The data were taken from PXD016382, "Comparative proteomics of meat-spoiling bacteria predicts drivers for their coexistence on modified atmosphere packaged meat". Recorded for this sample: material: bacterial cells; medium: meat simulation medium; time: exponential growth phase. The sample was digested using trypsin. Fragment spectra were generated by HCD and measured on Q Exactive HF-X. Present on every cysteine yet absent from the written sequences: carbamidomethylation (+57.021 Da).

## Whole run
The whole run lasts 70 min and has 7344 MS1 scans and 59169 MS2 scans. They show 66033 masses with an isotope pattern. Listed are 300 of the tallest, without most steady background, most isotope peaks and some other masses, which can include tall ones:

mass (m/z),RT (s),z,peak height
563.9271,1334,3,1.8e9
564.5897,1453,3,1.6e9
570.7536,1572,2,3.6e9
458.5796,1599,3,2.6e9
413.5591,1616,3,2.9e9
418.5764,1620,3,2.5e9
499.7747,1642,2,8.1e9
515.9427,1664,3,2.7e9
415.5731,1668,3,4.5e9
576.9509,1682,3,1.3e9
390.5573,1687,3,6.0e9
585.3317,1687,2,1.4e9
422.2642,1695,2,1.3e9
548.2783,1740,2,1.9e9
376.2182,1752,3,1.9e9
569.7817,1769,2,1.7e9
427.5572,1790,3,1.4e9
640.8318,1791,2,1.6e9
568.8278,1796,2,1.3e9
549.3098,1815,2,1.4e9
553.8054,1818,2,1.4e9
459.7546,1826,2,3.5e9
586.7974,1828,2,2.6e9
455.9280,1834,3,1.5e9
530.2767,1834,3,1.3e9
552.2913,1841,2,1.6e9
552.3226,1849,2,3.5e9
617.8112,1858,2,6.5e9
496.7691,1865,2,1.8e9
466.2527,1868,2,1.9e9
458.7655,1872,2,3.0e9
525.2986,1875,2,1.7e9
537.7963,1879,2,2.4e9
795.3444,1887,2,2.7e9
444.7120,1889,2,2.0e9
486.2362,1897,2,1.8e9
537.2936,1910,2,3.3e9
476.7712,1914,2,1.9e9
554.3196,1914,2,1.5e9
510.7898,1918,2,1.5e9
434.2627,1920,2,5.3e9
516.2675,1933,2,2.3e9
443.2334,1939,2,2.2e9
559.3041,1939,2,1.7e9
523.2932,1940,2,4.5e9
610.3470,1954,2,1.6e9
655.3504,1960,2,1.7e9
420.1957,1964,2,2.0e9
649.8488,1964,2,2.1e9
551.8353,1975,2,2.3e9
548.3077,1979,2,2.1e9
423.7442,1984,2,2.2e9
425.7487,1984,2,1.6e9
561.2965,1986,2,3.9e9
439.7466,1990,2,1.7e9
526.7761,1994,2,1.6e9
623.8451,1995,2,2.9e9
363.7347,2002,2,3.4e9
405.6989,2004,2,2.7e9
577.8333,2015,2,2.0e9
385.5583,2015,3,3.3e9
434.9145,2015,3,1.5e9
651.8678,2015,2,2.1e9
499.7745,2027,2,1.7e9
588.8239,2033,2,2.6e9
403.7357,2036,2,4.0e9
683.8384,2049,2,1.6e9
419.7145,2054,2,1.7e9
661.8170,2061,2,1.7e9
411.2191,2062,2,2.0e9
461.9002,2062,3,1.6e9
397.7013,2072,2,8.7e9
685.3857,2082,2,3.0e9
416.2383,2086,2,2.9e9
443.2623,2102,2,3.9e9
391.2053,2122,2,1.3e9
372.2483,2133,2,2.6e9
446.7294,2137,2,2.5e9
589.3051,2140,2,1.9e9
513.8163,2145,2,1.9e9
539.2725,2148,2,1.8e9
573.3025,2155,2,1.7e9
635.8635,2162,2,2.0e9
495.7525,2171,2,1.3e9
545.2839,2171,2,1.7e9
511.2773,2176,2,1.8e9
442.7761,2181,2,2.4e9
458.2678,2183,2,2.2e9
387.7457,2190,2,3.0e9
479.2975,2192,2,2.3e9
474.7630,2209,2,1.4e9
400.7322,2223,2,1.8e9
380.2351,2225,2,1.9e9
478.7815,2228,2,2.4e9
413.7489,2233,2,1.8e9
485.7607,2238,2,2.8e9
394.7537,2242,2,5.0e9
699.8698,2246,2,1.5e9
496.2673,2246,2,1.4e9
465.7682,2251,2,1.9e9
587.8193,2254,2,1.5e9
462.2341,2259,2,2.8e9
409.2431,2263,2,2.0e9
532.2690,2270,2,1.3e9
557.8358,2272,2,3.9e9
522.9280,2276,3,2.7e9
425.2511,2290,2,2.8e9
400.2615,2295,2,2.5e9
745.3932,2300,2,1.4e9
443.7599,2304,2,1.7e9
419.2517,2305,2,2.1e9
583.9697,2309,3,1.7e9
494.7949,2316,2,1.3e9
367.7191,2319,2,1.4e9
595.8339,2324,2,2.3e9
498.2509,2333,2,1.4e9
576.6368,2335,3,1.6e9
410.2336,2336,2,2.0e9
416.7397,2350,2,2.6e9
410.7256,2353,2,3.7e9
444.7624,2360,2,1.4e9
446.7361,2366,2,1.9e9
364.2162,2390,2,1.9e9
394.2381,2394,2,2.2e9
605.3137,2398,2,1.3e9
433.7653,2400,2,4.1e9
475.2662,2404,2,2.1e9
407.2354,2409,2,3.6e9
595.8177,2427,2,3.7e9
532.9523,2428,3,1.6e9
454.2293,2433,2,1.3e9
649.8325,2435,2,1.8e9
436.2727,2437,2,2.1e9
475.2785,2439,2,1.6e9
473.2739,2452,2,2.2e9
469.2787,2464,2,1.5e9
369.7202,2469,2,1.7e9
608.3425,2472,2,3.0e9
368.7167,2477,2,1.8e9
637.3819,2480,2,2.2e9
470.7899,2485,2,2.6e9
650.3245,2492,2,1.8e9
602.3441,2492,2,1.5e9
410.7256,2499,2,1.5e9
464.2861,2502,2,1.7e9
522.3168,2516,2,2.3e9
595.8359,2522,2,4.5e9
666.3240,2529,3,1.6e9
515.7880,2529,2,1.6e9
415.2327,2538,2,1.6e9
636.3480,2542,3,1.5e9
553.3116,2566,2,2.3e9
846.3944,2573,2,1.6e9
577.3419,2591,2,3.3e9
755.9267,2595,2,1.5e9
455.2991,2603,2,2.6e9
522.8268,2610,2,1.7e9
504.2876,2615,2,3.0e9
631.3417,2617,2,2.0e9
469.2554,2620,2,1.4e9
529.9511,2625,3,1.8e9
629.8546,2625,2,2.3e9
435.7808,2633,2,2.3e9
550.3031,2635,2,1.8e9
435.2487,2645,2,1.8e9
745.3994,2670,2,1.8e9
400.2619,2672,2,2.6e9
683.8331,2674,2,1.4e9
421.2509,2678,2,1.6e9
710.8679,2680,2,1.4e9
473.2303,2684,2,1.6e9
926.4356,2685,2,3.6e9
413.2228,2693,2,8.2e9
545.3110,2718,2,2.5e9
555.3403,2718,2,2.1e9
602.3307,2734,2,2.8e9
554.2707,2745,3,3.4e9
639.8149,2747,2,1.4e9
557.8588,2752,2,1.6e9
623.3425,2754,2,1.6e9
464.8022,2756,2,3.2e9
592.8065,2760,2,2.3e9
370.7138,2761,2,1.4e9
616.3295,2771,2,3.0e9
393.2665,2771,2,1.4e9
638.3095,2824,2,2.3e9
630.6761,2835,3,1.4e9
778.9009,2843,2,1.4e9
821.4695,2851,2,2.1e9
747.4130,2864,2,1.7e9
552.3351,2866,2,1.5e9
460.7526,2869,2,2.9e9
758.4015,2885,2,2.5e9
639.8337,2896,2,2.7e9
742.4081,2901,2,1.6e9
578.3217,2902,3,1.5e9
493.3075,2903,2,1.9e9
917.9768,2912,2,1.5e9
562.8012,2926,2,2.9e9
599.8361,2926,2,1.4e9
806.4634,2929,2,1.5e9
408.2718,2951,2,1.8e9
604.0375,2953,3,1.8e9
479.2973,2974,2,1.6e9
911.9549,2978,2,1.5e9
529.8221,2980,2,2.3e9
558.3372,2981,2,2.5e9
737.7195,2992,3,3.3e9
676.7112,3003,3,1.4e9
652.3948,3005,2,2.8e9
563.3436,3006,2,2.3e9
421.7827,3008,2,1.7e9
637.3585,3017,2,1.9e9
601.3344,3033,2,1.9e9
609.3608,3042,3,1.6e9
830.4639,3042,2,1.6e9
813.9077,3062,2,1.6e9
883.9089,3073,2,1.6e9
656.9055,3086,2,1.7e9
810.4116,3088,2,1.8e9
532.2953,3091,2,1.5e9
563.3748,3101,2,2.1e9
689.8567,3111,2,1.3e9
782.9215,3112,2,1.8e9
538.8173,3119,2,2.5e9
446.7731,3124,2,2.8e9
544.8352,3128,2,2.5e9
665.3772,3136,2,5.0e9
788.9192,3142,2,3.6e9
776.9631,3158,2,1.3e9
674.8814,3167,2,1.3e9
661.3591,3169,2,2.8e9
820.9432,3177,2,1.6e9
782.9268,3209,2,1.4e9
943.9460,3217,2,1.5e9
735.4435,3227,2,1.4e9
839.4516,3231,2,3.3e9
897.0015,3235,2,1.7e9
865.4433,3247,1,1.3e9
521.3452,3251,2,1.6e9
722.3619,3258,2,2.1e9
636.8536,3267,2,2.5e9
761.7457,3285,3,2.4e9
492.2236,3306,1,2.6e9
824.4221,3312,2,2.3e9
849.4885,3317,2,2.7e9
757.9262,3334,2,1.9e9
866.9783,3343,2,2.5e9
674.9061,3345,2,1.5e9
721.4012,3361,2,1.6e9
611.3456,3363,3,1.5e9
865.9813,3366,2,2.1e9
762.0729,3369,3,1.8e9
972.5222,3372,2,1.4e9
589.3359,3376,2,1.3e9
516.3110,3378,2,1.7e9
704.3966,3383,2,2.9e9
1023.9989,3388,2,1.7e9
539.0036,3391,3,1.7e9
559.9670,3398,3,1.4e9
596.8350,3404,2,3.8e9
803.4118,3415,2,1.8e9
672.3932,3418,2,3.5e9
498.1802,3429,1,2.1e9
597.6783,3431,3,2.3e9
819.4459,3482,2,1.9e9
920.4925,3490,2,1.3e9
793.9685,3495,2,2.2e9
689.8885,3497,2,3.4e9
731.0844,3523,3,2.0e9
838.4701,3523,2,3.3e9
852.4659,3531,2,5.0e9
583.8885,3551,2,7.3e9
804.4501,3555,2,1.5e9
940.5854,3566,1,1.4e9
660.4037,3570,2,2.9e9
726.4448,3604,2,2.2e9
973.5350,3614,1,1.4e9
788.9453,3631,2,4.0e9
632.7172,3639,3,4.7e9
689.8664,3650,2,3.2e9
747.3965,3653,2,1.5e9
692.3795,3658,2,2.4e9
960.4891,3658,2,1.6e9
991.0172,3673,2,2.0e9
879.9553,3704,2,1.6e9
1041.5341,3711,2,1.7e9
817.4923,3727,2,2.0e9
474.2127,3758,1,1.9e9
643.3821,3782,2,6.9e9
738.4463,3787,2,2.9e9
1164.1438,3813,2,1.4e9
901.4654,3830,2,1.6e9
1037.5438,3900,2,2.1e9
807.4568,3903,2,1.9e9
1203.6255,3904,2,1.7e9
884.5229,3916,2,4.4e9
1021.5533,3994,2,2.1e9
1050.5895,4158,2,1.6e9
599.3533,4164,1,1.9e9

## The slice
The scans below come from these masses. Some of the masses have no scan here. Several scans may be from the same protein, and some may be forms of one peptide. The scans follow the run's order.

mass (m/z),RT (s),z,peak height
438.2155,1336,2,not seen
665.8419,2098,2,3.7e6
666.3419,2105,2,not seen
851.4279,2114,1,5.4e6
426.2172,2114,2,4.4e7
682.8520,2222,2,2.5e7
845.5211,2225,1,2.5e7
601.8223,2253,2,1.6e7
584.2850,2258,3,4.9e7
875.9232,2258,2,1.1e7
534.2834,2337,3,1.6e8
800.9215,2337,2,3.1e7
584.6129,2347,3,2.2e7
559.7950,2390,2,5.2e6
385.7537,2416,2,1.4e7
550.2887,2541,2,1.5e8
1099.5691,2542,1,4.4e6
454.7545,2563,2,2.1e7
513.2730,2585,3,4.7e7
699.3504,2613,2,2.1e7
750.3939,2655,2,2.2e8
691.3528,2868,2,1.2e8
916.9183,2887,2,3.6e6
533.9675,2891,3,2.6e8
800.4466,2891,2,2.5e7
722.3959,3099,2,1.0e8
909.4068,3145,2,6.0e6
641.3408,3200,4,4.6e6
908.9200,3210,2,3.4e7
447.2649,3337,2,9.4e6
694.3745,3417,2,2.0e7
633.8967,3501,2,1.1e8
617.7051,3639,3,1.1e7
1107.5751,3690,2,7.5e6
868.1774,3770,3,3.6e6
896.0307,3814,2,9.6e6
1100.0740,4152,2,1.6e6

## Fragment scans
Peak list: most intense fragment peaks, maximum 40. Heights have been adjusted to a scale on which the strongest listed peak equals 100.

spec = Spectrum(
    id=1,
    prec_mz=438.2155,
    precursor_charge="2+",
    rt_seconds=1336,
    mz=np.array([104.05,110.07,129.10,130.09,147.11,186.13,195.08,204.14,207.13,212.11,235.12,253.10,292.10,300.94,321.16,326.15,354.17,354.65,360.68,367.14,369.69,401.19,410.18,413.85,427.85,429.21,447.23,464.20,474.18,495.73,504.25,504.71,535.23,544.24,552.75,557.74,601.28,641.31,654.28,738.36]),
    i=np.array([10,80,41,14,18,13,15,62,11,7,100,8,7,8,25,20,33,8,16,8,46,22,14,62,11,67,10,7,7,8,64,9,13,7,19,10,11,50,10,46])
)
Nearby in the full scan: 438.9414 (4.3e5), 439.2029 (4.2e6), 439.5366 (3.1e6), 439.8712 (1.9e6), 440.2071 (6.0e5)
Peptide call: TQDETPGK
Reliability: 0.30
Fragment matches: 130.09 [y1-NH3], 147.11 [y1], 204.14 [y2], 212.11 [b2-H2O], 429.21 [precursor-H2O(2+)], 474.18 [b4], 654.28 [b6-H2O]

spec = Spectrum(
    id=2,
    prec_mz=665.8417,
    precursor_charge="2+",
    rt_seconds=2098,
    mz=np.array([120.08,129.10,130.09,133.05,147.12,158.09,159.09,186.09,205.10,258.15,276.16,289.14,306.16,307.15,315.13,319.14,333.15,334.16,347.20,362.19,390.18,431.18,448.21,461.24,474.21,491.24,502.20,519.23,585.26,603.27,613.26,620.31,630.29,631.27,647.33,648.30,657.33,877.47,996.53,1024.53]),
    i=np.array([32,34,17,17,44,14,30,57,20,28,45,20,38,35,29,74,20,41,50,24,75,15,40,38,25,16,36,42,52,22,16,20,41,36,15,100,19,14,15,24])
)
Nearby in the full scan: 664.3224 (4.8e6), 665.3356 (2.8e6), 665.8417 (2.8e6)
Peptide call: RLYNSVSGFCK
Reliability: 0.90
Fragment matches: 120.08 [immonium F], 130.09 [y1-NH3], 147.12 [y1], 307.15 [y2], 657.33 [precursor-NH3(2+)], 877.47 [b8], 1024.53 [b9]

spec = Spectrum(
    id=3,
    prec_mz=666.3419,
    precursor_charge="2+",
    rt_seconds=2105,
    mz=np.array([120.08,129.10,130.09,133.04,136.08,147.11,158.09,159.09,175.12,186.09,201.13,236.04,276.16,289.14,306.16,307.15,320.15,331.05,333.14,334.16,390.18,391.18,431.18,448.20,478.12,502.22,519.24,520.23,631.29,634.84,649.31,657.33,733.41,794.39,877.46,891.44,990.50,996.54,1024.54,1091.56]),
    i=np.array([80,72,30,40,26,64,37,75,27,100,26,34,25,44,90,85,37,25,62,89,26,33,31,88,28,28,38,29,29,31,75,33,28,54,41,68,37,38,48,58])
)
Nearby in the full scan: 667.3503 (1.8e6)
Peptide call: RLYNSVSGFCK at M+1
Reliability: 0.85
Fragment matches: 120.08 [immonium F], 129.10 [y1-H2O], 130.09 [y1-NH3], 133.04 [immonium C(cam)], 136.08 [immonium Y], 147.11 [y1], 289.14 [y2-H2O], 307.15 [y2], 657.33 [precursor-NH3(2+)], 733.41 [b6], 877.46 [b8], 996.54 [a9], 1024.54 [b9]

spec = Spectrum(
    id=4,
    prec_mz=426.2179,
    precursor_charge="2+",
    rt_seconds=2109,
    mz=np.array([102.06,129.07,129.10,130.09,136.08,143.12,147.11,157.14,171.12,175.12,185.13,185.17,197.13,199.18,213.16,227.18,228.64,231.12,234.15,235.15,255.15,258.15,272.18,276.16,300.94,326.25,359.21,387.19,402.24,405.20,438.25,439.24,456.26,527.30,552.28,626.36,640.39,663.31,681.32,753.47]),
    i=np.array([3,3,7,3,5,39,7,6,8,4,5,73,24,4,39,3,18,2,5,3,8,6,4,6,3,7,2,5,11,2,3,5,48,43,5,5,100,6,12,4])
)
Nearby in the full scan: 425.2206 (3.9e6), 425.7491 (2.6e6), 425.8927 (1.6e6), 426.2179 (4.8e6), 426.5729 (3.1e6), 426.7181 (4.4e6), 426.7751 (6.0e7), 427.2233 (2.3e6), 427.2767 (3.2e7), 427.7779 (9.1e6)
Peptide call: GIEFEEK
Reliability: 0.99
Fragment matches: 102.06 [immonium E], 129.10 [y1-H2O], 130.09 [y1-NH3], 143.12 [a2], 147.11 [y1], 171.12 [b2], 258.15 [y2-H2O], 276.16 [y2], 387.19 [y3-H2O], 405.20 [y3], 552.28 [y4], 663.31 [y5-H2O], 681.32 [y5]
Further peaks fit a co-eluting peptide: VIIAPSPR [z=2] - 175.12 [y1], 213.16 [b2], 272.18 [y2], 326.25 [b3], 359.21 [y3], 456.26 [y4], 527.30 [y5], 640.39 [y6], 753.47 [y7]

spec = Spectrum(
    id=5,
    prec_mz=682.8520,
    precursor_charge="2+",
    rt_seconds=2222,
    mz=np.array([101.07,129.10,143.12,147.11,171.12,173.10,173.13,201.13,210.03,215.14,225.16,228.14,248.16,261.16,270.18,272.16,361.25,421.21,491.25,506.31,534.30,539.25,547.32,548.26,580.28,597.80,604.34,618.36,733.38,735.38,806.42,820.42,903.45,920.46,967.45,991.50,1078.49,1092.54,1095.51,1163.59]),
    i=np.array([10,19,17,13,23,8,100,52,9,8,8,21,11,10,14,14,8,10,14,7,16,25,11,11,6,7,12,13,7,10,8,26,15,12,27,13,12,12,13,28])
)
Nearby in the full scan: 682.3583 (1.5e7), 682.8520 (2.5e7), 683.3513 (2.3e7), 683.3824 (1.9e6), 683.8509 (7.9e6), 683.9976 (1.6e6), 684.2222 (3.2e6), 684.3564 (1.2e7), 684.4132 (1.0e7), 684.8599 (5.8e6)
Peptide call: GLVQM(+15.99)SDAGELTK
Reliability: 0.99
Fragment matches: 101.07 [immonium Q], 129.10 [y1-H2O], 143.12 [a2], 147.11 [y1], 171.12 [b2], 248.16 [y2], 270.18 [b3], 361.25 [y3], 539.25 [y10-H2O(2+)], 547.32 [y5], 548.26 [y10(2+)], 597.80 [y11(2+)], 618.36 [y6], 733.38 [y7], 820.42 [y8], 903.45 [y9-CH4SO], 967.45 [y9], 1078.49 [y10-NH3], 1095.51 [y10]
Further peaks fit a co-eluting peptide: TVATANAMLTENK [z=2] - 201.13 [b2], 261.16 [y2], 272.16 [b3], 491.25 [y4], 604.34 [y5], 735.38 [y6], 806.42 [y7], 920.46 [y8], 991.50 [y9], 1163.59 [y11]

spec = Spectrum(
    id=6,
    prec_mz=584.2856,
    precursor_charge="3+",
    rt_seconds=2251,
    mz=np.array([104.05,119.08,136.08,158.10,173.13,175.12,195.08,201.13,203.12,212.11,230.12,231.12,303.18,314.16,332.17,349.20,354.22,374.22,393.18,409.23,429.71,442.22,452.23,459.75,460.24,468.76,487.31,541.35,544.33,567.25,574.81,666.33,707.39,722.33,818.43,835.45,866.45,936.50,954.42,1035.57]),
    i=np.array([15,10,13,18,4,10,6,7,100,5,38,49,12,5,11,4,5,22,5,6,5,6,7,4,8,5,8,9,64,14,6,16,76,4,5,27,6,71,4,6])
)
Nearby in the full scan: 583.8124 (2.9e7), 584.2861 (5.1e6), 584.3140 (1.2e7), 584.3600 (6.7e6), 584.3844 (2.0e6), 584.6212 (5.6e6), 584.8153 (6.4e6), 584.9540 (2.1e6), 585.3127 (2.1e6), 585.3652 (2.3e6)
Peptide call: LNHEGNGYSLVDYNR
Reliability: 0.90
Fragment matches: 136.08 [immonium Y], 175.12 [y1], 452.23 [y3], 567.25 [y4], 666.33 [y5], 722.33 [b7], 866.45 [y7], 954.42 [b9-H2O]
Further peaks fit a co-eluting peptide: MVTQYGIAGAR [z=2] - 231.12 [b2], 303.18 [y3], 332.17 [b3], 374.22 [y4], 487.31 [y5], 544.33 [y6], 707.39 [y7], 835.45 [y8], 936.50 [y9], 1035.57 [y10]

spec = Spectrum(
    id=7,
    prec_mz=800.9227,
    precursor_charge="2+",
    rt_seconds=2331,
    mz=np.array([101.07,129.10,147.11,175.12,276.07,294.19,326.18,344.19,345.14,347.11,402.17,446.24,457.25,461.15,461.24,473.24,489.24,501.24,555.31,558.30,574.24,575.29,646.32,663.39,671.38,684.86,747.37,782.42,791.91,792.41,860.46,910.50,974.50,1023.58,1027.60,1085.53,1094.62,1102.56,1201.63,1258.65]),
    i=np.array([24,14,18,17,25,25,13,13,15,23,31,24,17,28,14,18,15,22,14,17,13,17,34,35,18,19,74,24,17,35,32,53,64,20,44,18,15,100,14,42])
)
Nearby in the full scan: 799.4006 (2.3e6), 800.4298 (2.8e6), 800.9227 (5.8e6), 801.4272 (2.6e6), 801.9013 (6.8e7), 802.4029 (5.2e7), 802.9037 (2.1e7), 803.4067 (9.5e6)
Peptide call: CDANISIRPLGQEK
Reliability: 0.99
Fragment matches: 101.07 [immonium Q], 129.10 [y1-H2O], 147.11 [y1], 276.07 [b2], 347.11 [b3], 461.15 [b4], 461.24 [y4], 574.24 [b5], 663.39 [y12(2+)], 671.38 [y6], 791.91 [precursor-H2O(2+)], 792.41 [precursor-NH3(2+)], 1027.60 [y9]
Further peaks fit a co-eluting peptide: TDQGVQNLTAEAAER [z=2] - 175.12 [y1], 345.14 [b3], 402.17 [b4], 446.24 [y4], 501.24 [b5], 575.29 [y5], 646.32 [y6], 747.37 [y7], 860.46 [y8], 974.50 [y9], 1102.56 [y10], 1201.63 [y11], 1258.65 [y12]

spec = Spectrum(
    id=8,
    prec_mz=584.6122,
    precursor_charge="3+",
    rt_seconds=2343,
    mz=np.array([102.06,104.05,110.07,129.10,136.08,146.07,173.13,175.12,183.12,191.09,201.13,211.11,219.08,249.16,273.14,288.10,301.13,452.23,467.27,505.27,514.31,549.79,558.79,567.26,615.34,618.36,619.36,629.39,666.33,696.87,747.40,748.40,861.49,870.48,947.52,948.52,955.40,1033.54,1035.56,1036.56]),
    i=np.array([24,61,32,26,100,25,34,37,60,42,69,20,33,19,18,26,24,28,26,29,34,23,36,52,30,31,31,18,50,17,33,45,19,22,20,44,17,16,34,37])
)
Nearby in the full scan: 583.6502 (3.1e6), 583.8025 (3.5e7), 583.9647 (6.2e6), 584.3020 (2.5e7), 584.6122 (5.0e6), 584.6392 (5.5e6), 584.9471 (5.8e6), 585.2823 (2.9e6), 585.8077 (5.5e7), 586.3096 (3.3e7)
Compared with scan 6, the neutral mass is about 0.98 Da heavier. The peaks in common include scan 6's y1, y3, y4 and y5.
Peptide call: LNHEGN(+0.98)GYSLVDYNR
Reliability: 0.55
Next best: LN(+0.98)HEGNGYSLVDYNR [0.10]
Fragment matches for the leading candidate: 110.07 [immonium H], 136.08 [immonium Y], 175.12 [y1], 211.11 [b2-NH3], 452.23 [y3], 567.26 [y4], 666.33 [y5], 955.40 [b9-H2O]

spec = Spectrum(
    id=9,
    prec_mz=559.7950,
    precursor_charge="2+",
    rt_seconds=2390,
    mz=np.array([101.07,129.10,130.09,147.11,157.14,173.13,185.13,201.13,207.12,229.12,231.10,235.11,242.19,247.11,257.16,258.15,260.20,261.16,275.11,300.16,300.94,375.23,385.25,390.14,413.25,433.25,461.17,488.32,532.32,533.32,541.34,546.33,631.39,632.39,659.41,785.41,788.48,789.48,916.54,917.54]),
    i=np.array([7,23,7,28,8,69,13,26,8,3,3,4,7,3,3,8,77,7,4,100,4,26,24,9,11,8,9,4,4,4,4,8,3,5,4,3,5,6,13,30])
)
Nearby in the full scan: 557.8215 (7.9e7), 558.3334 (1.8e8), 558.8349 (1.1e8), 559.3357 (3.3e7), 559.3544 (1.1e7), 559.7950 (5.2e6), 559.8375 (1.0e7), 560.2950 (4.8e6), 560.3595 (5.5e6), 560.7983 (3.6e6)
Peptide call: none found

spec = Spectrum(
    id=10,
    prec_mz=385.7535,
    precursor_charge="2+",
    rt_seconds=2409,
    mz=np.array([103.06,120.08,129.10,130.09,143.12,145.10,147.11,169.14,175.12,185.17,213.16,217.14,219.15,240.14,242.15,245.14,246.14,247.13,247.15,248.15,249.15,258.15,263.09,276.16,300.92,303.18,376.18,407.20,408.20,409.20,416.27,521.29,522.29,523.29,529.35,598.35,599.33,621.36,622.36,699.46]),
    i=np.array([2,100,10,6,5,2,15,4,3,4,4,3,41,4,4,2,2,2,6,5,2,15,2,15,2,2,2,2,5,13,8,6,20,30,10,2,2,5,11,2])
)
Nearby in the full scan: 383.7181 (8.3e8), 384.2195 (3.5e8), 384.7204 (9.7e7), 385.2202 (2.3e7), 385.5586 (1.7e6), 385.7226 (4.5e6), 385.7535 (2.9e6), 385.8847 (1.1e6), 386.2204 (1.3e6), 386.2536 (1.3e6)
Peptide call: AGLLLQR
Reliability: 0.45
Next best: AGLILQR [0.45]
Fragment matches for the leading candidate: 175.12 [y1], 242.15 [b3], 303.18 [y2], 416.27 [y3], 529.35 [y4], 699.46 [y6]

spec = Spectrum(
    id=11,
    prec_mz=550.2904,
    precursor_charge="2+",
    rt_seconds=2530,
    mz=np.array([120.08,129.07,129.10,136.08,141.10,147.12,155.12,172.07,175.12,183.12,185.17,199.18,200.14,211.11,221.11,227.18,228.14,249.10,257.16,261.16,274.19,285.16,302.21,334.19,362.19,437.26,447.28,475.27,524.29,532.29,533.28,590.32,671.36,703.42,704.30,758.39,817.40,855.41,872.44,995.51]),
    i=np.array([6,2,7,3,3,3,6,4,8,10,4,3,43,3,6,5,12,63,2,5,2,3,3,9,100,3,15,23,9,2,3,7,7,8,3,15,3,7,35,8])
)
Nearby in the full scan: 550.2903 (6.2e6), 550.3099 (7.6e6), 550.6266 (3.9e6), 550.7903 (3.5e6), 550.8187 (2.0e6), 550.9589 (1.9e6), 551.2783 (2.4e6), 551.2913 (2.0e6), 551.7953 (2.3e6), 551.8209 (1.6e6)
Peptide call: NLNSFSYVR
Reliability: 0.99
Fragment matches: 120.08 [immonium F], 136.08 [immonium Y], 175.12 [y1], 200.14 [a2], 211.11 [b2-NH3], 228.14 [b2], 257.16 [y2-NH3], 274.19 [y2], 437.26 [y3], 524.29 [y4], 671.36 [y5], 758.39 [y6], 855.41 [y7-NH3], 872.44 [y7]

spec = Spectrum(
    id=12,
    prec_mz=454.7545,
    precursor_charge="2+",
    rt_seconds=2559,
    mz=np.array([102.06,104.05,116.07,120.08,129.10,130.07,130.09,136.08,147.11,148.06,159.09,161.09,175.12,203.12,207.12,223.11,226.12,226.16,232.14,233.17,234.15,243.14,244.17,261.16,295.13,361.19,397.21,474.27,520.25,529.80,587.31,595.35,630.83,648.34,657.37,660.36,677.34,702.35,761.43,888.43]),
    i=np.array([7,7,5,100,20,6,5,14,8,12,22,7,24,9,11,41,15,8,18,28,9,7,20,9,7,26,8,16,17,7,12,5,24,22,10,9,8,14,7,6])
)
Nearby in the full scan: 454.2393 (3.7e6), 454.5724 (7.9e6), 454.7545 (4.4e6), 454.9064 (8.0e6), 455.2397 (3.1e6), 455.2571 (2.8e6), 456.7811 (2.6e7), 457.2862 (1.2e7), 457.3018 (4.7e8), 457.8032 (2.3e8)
Peptide call: FLKPQFE
Reliability: 0.98
Fragment matches: 102.06 [immonium E], 120.08 [immonium F], 148.06 [y1], 233.17 [a2], 261.16 [b2], 295.13 [y2], 520.25 [y4], 648.34 [y5]
Further peaks fit a co-eluting peptide: TSDRLEWIEGR [z=3] - 175.12 [y1], 232.14 [y2], 361.19 [y3], 474.27 [y4], 660.36 [y5], 702.35 [b6], 888.43 [b7]

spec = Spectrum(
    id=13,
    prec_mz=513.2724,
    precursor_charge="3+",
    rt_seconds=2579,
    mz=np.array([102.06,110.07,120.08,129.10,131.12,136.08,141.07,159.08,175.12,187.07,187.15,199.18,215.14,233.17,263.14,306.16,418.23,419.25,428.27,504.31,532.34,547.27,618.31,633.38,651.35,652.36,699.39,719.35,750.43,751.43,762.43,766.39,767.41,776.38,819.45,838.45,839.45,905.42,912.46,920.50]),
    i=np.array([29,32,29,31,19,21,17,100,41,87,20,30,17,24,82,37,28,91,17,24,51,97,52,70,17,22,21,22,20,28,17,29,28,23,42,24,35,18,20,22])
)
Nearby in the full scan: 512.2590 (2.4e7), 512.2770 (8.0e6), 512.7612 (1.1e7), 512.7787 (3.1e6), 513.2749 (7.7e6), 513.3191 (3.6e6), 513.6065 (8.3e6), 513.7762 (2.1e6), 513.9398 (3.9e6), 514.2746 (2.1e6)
Peptide call: RFNEATGETLLMR
Reliability: 0.99
Fragment matches: 102.06 [immonium E], 120.08 [immonium F], 141.07 [int(TG-H2O)], 159.08 [int(TG)], 175.12 [y1], 187.07 [int(GE)], 187.15 [int(TL-CO)], 215.14 [int(TL)], 306.16 [y2], 418.23 [b3], 419.25 [y3], 532.34 [y4], 547.27 [b4], 618.31 [b5], 633.38 [y5], 719.35 [b6], 762.43 [y6], 776.38 [b7], 819.45 [y7], 905.42 [b8], 920.50 [y8]

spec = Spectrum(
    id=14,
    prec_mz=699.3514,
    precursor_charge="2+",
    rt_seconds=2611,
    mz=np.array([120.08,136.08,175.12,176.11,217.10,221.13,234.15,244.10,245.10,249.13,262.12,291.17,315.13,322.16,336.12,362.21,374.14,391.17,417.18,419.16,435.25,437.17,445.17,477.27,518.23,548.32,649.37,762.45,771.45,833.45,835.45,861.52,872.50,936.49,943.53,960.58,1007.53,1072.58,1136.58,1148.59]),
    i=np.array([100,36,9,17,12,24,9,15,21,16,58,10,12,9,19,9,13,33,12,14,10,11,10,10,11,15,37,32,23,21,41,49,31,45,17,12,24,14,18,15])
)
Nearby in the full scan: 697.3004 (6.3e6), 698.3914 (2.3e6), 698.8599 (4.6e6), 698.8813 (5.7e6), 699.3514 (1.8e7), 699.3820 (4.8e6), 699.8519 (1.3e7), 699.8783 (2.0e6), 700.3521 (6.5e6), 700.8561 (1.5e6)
Peptide call: FNEATGETLLM(+15.99)R
Reliability: 0.99
Fragment matches: 120.08 [immonium F], 175.12 [y1], 244.10 [int(NE)], 245.10 [b2-NH3], 262.12 [b2], 315.13 [int(NEA)], 322.16 [y2], 374.14 [b3-NH3], 391.17 [b3], 435.25 [y3], 445.17 [b4-NH3], 771.45 [y7-CH4SO], 835.45 [y7], 872.50 [y8-CH4SO], 936.49 [y8], 943.53 [y9-CH4SO], 1007.53 [y9], 1072.58 [y10-CH4SO], 1136.58 [y10]
Further peaks fit a co-eluting peptide: YGDTVVLTASVGSK [z=2] - 234.15 [y2], 291.17 [y3], 336.12 [b3], 437.17 [b4], 477.27 [y5], 762.45 [y8], 861.52 [y9], 960.58 [y10]

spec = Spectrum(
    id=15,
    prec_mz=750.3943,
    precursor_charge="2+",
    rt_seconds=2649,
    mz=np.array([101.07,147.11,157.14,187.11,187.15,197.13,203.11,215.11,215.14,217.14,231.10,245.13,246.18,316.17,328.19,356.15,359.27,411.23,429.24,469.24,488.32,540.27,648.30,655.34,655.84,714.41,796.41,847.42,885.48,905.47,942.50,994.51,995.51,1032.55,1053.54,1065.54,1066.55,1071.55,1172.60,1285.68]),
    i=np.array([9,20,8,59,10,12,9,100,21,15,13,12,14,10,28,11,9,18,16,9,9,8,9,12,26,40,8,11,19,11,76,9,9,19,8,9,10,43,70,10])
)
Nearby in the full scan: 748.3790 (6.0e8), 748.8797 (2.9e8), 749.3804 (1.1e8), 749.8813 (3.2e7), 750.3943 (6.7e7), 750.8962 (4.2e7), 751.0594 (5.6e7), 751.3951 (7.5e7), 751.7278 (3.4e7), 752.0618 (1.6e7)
Peptide call: DVITEGGNPEEIVK
Reliability: 0.99
Fragment matches: 147.11 [y1], 187.11 [a2], 187.15 [int(IT-CO)], 197.13 [int(IT-H2O)], 203.11 [int(TE-CO)], 215.11 [b2], 215.14 [int(IT)], 231.10 [int(TE)], 246.18 [y2], 328.19 [b3], 356.15 [int(PEE)], 359.27 [y3], 411.23 [b4-H2O], 429.24 [b4], 469.24 [int(PEEI)], 488.32 [y4], 540.27 [b5-H2O], 714.41 [y6], 885.48 [y8], 942.50 [y9], 1053.54 [y10-H2O], 1071.55 [y10], 1172.60 [y11], 1285.68 [y12]

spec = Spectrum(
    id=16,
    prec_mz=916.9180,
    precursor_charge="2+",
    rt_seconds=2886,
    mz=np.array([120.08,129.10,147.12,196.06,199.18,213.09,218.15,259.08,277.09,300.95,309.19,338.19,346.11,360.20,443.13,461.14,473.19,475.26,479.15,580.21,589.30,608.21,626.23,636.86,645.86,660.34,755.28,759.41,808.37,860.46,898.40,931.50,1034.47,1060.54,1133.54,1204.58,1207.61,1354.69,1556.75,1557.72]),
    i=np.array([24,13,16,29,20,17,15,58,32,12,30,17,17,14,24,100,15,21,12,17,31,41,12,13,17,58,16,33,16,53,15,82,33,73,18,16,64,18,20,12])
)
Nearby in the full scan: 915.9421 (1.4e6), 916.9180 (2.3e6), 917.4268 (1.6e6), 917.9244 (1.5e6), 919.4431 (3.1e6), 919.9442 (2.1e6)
Peptide call: EM(+15.99)SDFFEATVANGAEAK
Reliability: 0.99
Fragment matches: 120.08 [immonium F], 129.10 [y1-H2O], 147.12 [y1], 213.09 [b2-CH4SO], 218.15 [y2], 259.08 [b2-H2O], 277.09 [b2], 346.11 [b3-H2O], 461.14 [b4-H2O], 475.26 [y5], 479.15 [b4], 589.30 [y6], 608.21 [b5-H2O], 626.23 [b5], 660.34 [y7], 755.28 [b6-H2O], 759.41 [y8], 860.46 [y9], 931.50 [y10], 1060.54 [y11], 1207.61 [y12], 1354.69 [y13], 1556.75 [y15]

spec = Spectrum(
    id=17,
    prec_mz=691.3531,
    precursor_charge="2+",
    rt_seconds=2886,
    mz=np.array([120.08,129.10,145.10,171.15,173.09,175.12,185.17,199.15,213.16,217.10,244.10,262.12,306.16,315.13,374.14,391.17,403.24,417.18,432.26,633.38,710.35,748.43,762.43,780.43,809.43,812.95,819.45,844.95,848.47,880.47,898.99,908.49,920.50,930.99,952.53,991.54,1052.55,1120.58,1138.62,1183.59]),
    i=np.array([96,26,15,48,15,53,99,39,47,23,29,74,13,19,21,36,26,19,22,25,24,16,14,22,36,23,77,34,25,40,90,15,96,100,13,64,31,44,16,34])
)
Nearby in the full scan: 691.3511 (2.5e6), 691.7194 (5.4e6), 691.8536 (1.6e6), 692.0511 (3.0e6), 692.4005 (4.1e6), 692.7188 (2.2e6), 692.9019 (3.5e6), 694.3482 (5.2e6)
Relative to scan 14, this peptide measures about 16.00 Da lighter. Recurring here: scan 14's b2, b3 and y1. Shifted by that mass: scan 14's y2 to 306.16, y7 to 819.45, y8 to 920.50, y9 to 991.54, y10 to 1120.58.
Peptide call: FNEATGETLLMR
Reliability: 0.99
Fragment matches: 120.08 [immonium F], 175.12 [y1], 262.12 [b2], 306.16 [y2], 315.13 [int(NEA)], 374.14 [b3-NH3], 391.17 [b3], 633.38 [y5], 762.43 [y6], 819.45 [y7], 920.50 [y8], 991.54 [y9], 1120.58 [y10]
Further peaks fit a co-eluting peptide: VVMGSVVYDGSLR [z=2] - 199.15 [b2], 432.26 [y4], 710.35 [y6], 809.43 [y7], 908.49 [y8], 1052.55 [y10], 1183.59 [y11]

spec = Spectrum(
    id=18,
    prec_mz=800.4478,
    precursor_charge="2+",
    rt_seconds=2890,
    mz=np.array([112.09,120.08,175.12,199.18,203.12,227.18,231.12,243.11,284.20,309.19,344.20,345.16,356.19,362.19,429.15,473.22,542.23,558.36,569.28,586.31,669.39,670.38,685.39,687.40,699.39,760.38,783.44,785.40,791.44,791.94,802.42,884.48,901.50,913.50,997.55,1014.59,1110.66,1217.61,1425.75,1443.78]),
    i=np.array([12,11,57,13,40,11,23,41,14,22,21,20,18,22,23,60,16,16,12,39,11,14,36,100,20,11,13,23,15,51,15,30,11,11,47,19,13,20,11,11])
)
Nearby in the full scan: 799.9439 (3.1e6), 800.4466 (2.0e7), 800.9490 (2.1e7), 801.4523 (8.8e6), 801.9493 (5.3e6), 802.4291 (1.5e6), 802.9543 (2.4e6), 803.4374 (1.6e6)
Peptide call: MVNQIIVDELNRR
Reliability: 0.99
Fragment matches: 112.09 [immonium R-NH3], 175.12 [y1], 199.18 [int(II-CO)], 203.12 [a2], 227.18 [int(II)], 231.12 [b2], 243.11 [int(NQ)], 345.16 [b3], 473.22 [b4], 558.36 [y4], 586.31 [b5], 669.39 [y5-H2O], 670.38 [y5-NH3], 685.39 [y11(2+)], 687.40 [y5], 699.39 [b6], 785.40 [y6-NH3], 791.44 [precursor-H2O(2+)], 791.94 [precursor-NH3(2+)], 884.48 [y7-NH3], 901.50 [y7], 913.50 [b8], 997.55 [y8-NH3], 1014.59 [y8]

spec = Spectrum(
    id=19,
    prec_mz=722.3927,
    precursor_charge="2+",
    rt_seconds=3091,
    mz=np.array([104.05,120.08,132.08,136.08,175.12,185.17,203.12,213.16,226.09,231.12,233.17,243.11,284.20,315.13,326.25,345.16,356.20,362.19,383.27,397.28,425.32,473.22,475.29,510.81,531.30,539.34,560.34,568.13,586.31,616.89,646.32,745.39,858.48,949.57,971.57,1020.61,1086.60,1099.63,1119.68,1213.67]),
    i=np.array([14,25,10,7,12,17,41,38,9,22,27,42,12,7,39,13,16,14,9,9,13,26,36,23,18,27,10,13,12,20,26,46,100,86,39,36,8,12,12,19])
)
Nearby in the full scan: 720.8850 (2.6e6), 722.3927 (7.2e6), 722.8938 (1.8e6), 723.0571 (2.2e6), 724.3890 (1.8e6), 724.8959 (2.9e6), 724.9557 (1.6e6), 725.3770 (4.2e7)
Relative to scan 18, the neutral mass is about 156.11 Da lighter. The peaks in common include scan 18's b2, b3, b4, b5 and y1. Shifted by that mass: that scan's y5 to 531.30 (y4 here), y7 to 745.39 (y6 here), y8 to 858.48 (y7 here).
Peptide call: MVNQIIVDELNR
Reliability: 0.99
Fragment matches: 104.05 [immonium M], 175.12 [y1], 185.17 [int(IV-CO)], 203.12 [a2], 213.16 [int(IV)], 231.12 [b2], 243.11 [int(NQ)], 326.25 [int(IIV)], 345.16 [b3], 356.20 [int(NQI)], 473.22 [b4], 531.30 [y4], 586.31 [b5], 646.32 [y5], 745.39 [y6], 858.48 [y7], 971.57 [y8], 1099.63 [y9], 1213.67 [y10]

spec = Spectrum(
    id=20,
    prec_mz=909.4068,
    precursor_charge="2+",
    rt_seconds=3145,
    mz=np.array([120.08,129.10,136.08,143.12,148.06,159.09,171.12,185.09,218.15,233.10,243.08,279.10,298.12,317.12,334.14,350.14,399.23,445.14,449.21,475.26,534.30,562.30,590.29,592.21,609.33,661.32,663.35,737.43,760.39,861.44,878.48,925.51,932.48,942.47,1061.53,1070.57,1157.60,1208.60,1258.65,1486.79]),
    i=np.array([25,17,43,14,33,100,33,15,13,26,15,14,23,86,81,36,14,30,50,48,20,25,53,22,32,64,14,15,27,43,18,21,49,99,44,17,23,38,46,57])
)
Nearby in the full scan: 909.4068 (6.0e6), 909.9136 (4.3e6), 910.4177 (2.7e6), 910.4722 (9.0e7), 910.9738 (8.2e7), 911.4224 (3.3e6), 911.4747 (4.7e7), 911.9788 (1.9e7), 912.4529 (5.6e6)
Peptide call: EMSDFFEATVAN(+0.98)GAEAK
Reliability: 0.99
Fragment matches: 120.08 [immonium F], 129.10 [y1-H2O], 218.15 [y2], 233.10 [a2], 243.08 [b2-H2O], 350.14 [int(SDF)], 449.21 [int(FEAT)], 475.26 [y5], 590.29 [y6], 592.21 [b5-H2O], 661.32 [y7], 760.39 [y8], 861.44 [y9], 932.48 [y10], 1061.53 [y11], 1208.60 [y12]

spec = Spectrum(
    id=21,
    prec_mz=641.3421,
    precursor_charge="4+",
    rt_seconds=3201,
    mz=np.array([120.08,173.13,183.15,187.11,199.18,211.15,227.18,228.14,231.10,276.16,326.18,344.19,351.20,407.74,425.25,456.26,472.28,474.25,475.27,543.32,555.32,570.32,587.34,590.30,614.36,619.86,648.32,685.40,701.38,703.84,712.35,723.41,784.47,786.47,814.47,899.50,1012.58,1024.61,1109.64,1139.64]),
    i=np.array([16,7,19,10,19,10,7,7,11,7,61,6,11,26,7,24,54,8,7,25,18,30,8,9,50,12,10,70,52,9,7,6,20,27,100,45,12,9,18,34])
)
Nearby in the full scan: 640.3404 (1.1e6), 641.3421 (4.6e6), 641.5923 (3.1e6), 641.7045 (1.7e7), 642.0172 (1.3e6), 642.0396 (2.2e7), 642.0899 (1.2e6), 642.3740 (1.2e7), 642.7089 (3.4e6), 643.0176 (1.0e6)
Peptide call: IITEIIDNNLQSVEDFKN(+0.98)GKDR
Reliability: 0.60
Fragment matches: 120.08 [immonium F], 199.18 [a2], 227.18 [b2], 475.27 [y4], 590.30 [y5], 648.32 [y11(2+)], 703.84 [y12-NH3(2+)], 712.35 [y12(2+)], 1139.64 [b10]

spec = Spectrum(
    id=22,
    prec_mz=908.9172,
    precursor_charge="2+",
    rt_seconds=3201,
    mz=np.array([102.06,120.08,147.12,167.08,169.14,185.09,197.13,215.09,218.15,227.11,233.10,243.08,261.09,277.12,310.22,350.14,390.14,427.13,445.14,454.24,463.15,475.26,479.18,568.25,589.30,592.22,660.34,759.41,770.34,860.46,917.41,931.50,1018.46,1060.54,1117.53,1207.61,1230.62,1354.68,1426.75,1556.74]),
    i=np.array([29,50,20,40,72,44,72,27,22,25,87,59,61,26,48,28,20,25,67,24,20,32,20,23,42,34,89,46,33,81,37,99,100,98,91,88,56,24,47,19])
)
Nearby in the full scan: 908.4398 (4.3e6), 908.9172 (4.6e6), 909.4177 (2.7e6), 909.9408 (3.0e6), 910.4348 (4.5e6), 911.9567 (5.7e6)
Compared with scan 20, the neutral mass is about 0.98 Da lighter. Recurring here: scan 20's y2 and y5. Shifted by that mass: that scan's y6 to 589.30, y7 to 660.34, y8 to 759.41, y9 to 860.46, y10 to 931.50.
Peptide call: EMSDFFEATVANGAEAK
Reliability: 0.99
Fragment matches: 102.06 [a1], 120.08 [immonium F], 147.12 [y1], 218.15 [y2], 233.10 [a2], 243.08 [b2-H2O], 261.09 [b2], 277.12 [int(FE)], 350.14 [int(SDF)], 445.14 [b4-H2O], 463.15 [b4], 475.26 [y5], 589.30 [y6], 592.22 [b5-H2O], 660.34 [y7], 759.41 [y8], 860.46 [y9], 931.50 [y10], 1060.54 [y11], 1207.61 [y12], 1354.68 [y13], 1556.74 [y15]
Further peaks fit a co-eluting peptide: EMEPVIVTFSNDGSYK [z=2] - 390.14 [b3], 454.24 [y4], 770.34 [y7], 917.41 [y8], 1018.46 [y9], 1117.53 [y10], 1230.62 [y11], 1426.75 [y13]

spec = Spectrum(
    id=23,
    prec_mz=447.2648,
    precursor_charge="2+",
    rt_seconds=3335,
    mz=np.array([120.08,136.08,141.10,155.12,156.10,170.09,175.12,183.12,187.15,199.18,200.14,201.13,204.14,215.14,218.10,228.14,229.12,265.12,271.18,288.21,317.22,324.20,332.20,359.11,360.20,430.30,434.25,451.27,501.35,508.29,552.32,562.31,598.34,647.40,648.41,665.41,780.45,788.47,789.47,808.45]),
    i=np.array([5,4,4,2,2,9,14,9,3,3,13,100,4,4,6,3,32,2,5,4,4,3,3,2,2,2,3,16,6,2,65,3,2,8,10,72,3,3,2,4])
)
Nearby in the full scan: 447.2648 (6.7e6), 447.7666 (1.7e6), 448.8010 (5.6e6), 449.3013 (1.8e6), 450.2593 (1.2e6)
Peptide call: unidentified

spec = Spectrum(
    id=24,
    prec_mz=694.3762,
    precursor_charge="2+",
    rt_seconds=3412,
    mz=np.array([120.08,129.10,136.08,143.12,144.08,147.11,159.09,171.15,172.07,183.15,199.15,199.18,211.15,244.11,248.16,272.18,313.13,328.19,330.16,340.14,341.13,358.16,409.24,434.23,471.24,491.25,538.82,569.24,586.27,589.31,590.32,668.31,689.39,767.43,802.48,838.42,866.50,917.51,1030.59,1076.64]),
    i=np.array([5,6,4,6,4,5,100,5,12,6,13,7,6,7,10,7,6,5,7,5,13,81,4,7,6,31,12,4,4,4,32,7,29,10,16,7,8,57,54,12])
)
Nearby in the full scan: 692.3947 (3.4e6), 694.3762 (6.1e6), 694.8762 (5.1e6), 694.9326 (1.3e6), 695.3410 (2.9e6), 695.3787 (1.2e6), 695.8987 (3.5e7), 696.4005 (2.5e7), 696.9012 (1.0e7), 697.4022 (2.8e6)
Peptide call: NGWIDIVVGGETK
Reliability: 0.99
Fragment matches: 129.10 [y1-H2O], 144.08 [a2], 147.11 [y1], 159.09 [immonium W], 171.15 [int(VV-CO)], 172.07 [b2], 199.15 [int(VV)], 244.11 [int(GW)], 248.16 [y2], 328.19 [int(DIV)], 330.16 [a3], 340.14 [b3-H2O], 341.13 [b3-NH3], 358.16 [b3], 434.23 [y4], 471.24 [b4], 491.25 [y5], 569.24 [b5-NH3], 586.27 [b5], 590.32 [y6], 689.39 [y7], 802.48 [y8], 917.51 [y9], 1030.59 [y10]

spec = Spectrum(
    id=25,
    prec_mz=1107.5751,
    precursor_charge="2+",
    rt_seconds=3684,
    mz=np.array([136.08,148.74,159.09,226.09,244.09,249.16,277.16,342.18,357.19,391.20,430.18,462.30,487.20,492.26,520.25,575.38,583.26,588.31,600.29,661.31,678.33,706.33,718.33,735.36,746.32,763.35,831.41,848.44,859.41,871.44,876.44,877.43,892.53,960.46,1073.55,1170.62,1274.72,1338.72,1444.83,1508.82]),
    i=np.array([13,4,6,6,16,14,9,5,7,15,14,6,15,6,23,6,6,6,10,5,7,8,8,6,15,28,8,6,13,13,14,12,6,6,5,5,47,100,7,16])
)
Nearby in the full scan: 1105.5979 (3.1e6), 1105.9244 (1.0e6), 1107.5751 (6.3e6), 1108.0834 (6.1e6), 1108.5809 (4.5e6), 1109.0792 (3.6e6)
Peptide call: YINEWGIPAYDAM(+15.99)VLTLTK
Reliability: 0.99
Fragment matches: 136.08 [immonium Y], 159.09 [immonium W], 226.09 [int(NE-H2O)], 244.09 [int(NE)], 249.16 [a2], 277.16 [b2], 391.20 [b3], 430.18 [int(NEW)], 462.30 [y4], 487.20 [int(NEWG)], 492.26 [a4], 520.25 [b4], 575.38 [y5], 678.33 [a5], 706.33 [b5], 735.36 [a6], 746.32 [b6-NH3], 763.35 [b6], 848.44 [a7], 859.41 [b7-NH3], 876.44 [b7], 892.53 [y8], 1170.62 [y10], 1274.72 [y12-CH4SO], 1338.72 [y12], 1444.83 [y14-CH4SO], 1508.82 [y14]

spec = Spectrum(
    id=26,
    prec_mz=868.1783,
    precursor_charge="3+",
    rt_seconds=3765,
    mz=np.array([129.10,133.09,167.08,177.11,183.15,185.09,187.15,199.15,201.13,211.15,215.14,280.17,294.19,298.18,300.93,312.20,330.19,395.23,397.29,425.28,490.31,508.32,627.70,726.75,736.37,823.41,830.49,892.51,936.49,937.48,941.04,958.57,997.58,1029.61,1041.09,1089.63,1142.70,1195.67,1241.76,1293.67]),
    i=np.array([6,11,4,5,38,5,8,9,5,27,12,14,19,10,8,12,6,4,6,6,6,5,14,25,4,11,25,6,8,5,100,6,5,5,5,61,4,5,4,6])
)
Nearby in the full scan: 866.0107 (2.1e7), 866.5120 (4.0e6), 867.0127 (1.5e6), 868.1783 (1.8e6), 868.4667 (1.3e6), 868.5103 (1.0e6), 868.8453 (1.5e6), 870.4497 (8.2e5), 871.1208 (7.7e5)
Peptide call: ITPLPSLPPCWVVLAKPAISVSTR
Reliability: 0.99
Fragment matches: 167.08 [int(PS-H2O)], 183.15 [int(PL-CO)], 185.09 [int(PS)], 187.15 [a2], 199.15 [int(VV)], 201.13 [int(SL)], 211.15 [int(PL)], 215.14 [b2], 280.17 [int(LPS-H2O)], 294.19 [b3-H2O], 298.18 [int(LPS)], 312.20 [b3], 395.23 [int(PLPS)], 425.28 [b4], 508.32 [int(PLPSL)], 830.49 [y8], 892.51 [y16(2+)], 941.04 [y17(2+)], 958.57 [y9], 997.58 [y18(2+)], 1029.61 [y10], 1041.09 [y19(2+)], 1089.63 [y20(2+)], 1142.70 [y11], 1241.76 [y12]

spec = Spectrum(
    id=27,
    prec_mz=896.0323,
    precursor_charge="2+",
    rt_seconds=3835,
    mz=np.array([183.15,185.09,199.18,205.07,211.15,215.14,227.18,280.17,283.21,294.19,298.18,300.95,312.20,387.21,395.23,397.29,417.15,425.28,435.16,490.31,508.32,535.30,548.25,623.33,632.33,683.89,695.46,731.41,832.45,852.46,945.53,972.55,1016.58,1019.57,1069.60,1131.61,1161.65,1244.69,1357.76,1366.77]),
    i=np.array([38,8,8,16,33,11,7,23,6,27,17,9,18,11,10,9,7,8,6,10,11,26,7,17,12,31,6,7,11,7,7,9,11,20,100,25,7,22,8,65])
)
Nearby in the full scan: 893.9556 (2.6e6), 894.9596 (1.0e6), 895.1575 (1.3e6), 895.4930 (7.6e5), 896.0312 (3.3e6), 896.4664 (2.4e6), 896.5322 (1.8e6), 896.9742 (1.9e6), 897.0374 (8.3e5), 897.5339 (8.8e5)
Against scan 26, this peptide measures about 811.46 Da lighter. Recurring here: scan 26's b2, b3 and b4. Shifted by that mass, divided by the ion's charge: scan 26's y17(2+) to 535.30 (y9(2+) here), y20(2+) to 683.89 (y12(2+) here).
Peptide call: ITPLPSLPPCWVVLAK
Reliability: 0.85
Fragment matches: 183.15 [int(PL-CO)], 185.09 [int(PS)], 211.15 [int(PL)], 215.14 [b2], 280.17 [int(LPS-H2O)], 294.19 [b3-H2O], 298.18 [int(LPS)], 312.20 [b3], 395.23 [int(PLPS)], 425.28 [b4], 508.32 [int(PLPSL)], 535.30 [y9(2+)], 683.89 [y12(2+)], 972.55 [y8], 1069.60 [y9], 1366.77 [y12]

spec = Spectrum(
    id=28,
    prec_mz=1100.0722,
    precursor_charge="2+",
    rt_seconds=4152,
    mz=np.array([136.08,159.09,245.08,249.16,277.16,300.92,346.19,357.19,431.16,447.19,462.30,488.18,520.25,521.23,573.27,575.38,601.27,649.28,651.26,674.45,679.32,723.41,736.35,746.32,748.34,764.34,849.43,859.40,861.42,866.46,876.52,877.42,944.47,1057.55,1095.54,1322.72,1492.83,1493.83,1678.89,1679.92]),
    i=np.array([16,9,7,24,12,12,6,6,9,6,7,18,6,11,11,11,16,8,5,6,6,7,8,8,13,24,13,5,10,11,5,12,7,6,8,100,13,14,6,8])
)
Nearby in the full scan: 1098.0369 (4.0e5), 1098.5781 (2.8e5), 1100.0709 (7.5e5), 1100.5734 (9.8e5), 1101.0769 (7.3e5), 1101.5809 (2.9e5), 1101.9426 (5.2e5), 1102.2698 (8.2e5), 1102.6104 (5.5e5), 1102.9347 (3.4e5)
Compared with scan 25, this peptide measures about 15.01 Da lighter. The peaks in common include scan 25's b2, y4 and y5.
Peptide call: YIN(+0.98)EWGIPAYDAMVLTLTK
Reliability: 0.95
Fragment matches: 136.08 [immonium Y], 159.09 [immonium W], 245.08 [int(N(+0.98)E)], 249.16 [a2], 277.16 [b2], 357.19 [int(WGI)], 447.19 [int(PAYD)], 462.30 [y4], 488.18 [int(N(+0.98)EWG)], 521.23 [b4], 575.38 [y5], 649.28 [int(PAYDAM)], 674.45 [y6], 746.32 [b6-H2O], 764.34 [b6], 849.43 [a7], 859.40 [b7-H2O], 876.52 [y8], 877.42 [b7], 1322.72 [y12], 1492.83 [y14], 1493.83 [y14+i], 1678.89 [y15]

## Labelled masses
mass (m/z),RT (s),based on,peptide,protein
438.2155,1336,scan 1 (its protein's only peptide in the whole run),TQDETPGK (only a guess),"Endolytic transglycosylase MltG (A0AB35FY68), if the peptide is right (rests on one peptide)"
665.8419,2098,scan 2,RLYNSVSGFCK,ispE
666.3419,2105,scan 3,RLYNSVSGFCK at M+1,ispE
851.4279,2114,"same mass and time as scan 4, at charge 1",GIEFEEK,gatB
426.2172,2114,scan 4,GIEFEEK,gatB
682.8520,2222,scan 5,GLVQM(+15.99)SDAGELTK,gatB
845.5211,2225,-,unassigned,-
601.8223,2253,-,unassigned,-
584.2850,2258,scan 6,LNHEGNGYSLVDYNR,gatB
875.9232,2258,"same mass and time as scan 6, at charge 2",LNHEGNGYSLVDYNR,gatB
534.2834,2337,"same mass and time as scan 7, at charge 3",CDANISIRPLGQEK,gatB
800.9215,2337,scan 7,CDANISIRPLGQEK,gatB
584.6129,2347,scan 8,LNHEGN(+0.98)GYSLVDYNR (uncertain),"gatB, if the peptide is right"
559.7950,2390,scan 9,unassigned,-
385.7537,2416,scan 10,AGLLLQR (I or L uncertain),ispE
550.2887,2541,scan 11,NLNSFSYVR,gatB
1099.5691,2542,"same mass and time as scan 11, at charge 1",NLNSFSYVR,gatB
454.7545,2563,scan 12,FLKPQFE,ispE
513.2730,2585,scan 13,RFNEATGETLLMR,gatB
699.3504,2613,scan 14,FNEATGETLLM(+15.99)R,gatB
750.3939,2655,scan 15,DVITEGGNPEEIVK,gatB
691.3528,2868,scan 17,FNEATGETLLMR,gatB
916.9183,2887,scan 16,EM(+15.99)SDFFEATVANGAEAK,gatB
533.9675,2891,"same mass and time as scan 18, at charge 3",MVNQIIVDELNRR,gatB
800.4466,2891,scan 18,MVNQIIVDELNRR,gatB
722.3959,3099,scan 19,MVNQIIVDELNR,gatB
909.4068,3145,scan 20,EMSDFFEATVAN(+0.98)GAEAK,gatB
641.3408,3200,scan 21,IITEIIDNNLQSVEDFKN(+0.98)GKDR (uncertain),"gatB, if the peptide is right"
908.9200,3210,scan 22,EMSDFFEATVANGAEAK,gatB
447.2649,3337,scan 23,unassigned,-
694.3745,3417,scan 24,NGWIDIVVGGETK,gatB
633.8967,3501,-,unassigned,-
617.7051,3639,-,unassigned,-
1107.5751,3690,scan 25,YINEWGIPAYDAM(+15.99)VLTLTK,gatB
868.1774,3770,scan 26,ITPLPSLPPCWVVLAKPAISVSTR,ispE
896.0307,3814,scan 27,ITPLPSLPPCWVVLAK,ispE
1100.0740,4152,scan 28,YIN(+0.98)EWGIPAYDAMVLTLTK,gatB

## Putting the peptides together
- Scans 2, 3, 10, 12, 26 and 27: 5 peptides of 4-diphosphocytidyl-2-C-methyl-D-erythritol kinase (ispE, A0A1D2KTG8). These scans cover residues 71-77, 155-178, 264-274 and 281-287 of its 287 residues.
- Scans 4, 5, 6, 7, 11, 13, 14, 15, 16, 17, 18, 19, 20, 22, 24, 25 and 28: 13 peptides of Aspartyl/glutamyl-tRNA(Asn/Gln) amidotransferase subunit B (gatB, A0A1D2LXJ6). These scans cover residues 102-114, 130-144, 192-205, 214-222, 224-230, 248-260, 304-339, 393-406, 409-421 and 464-476 of its 476 residues. Scans 8 and 21 may belong here too.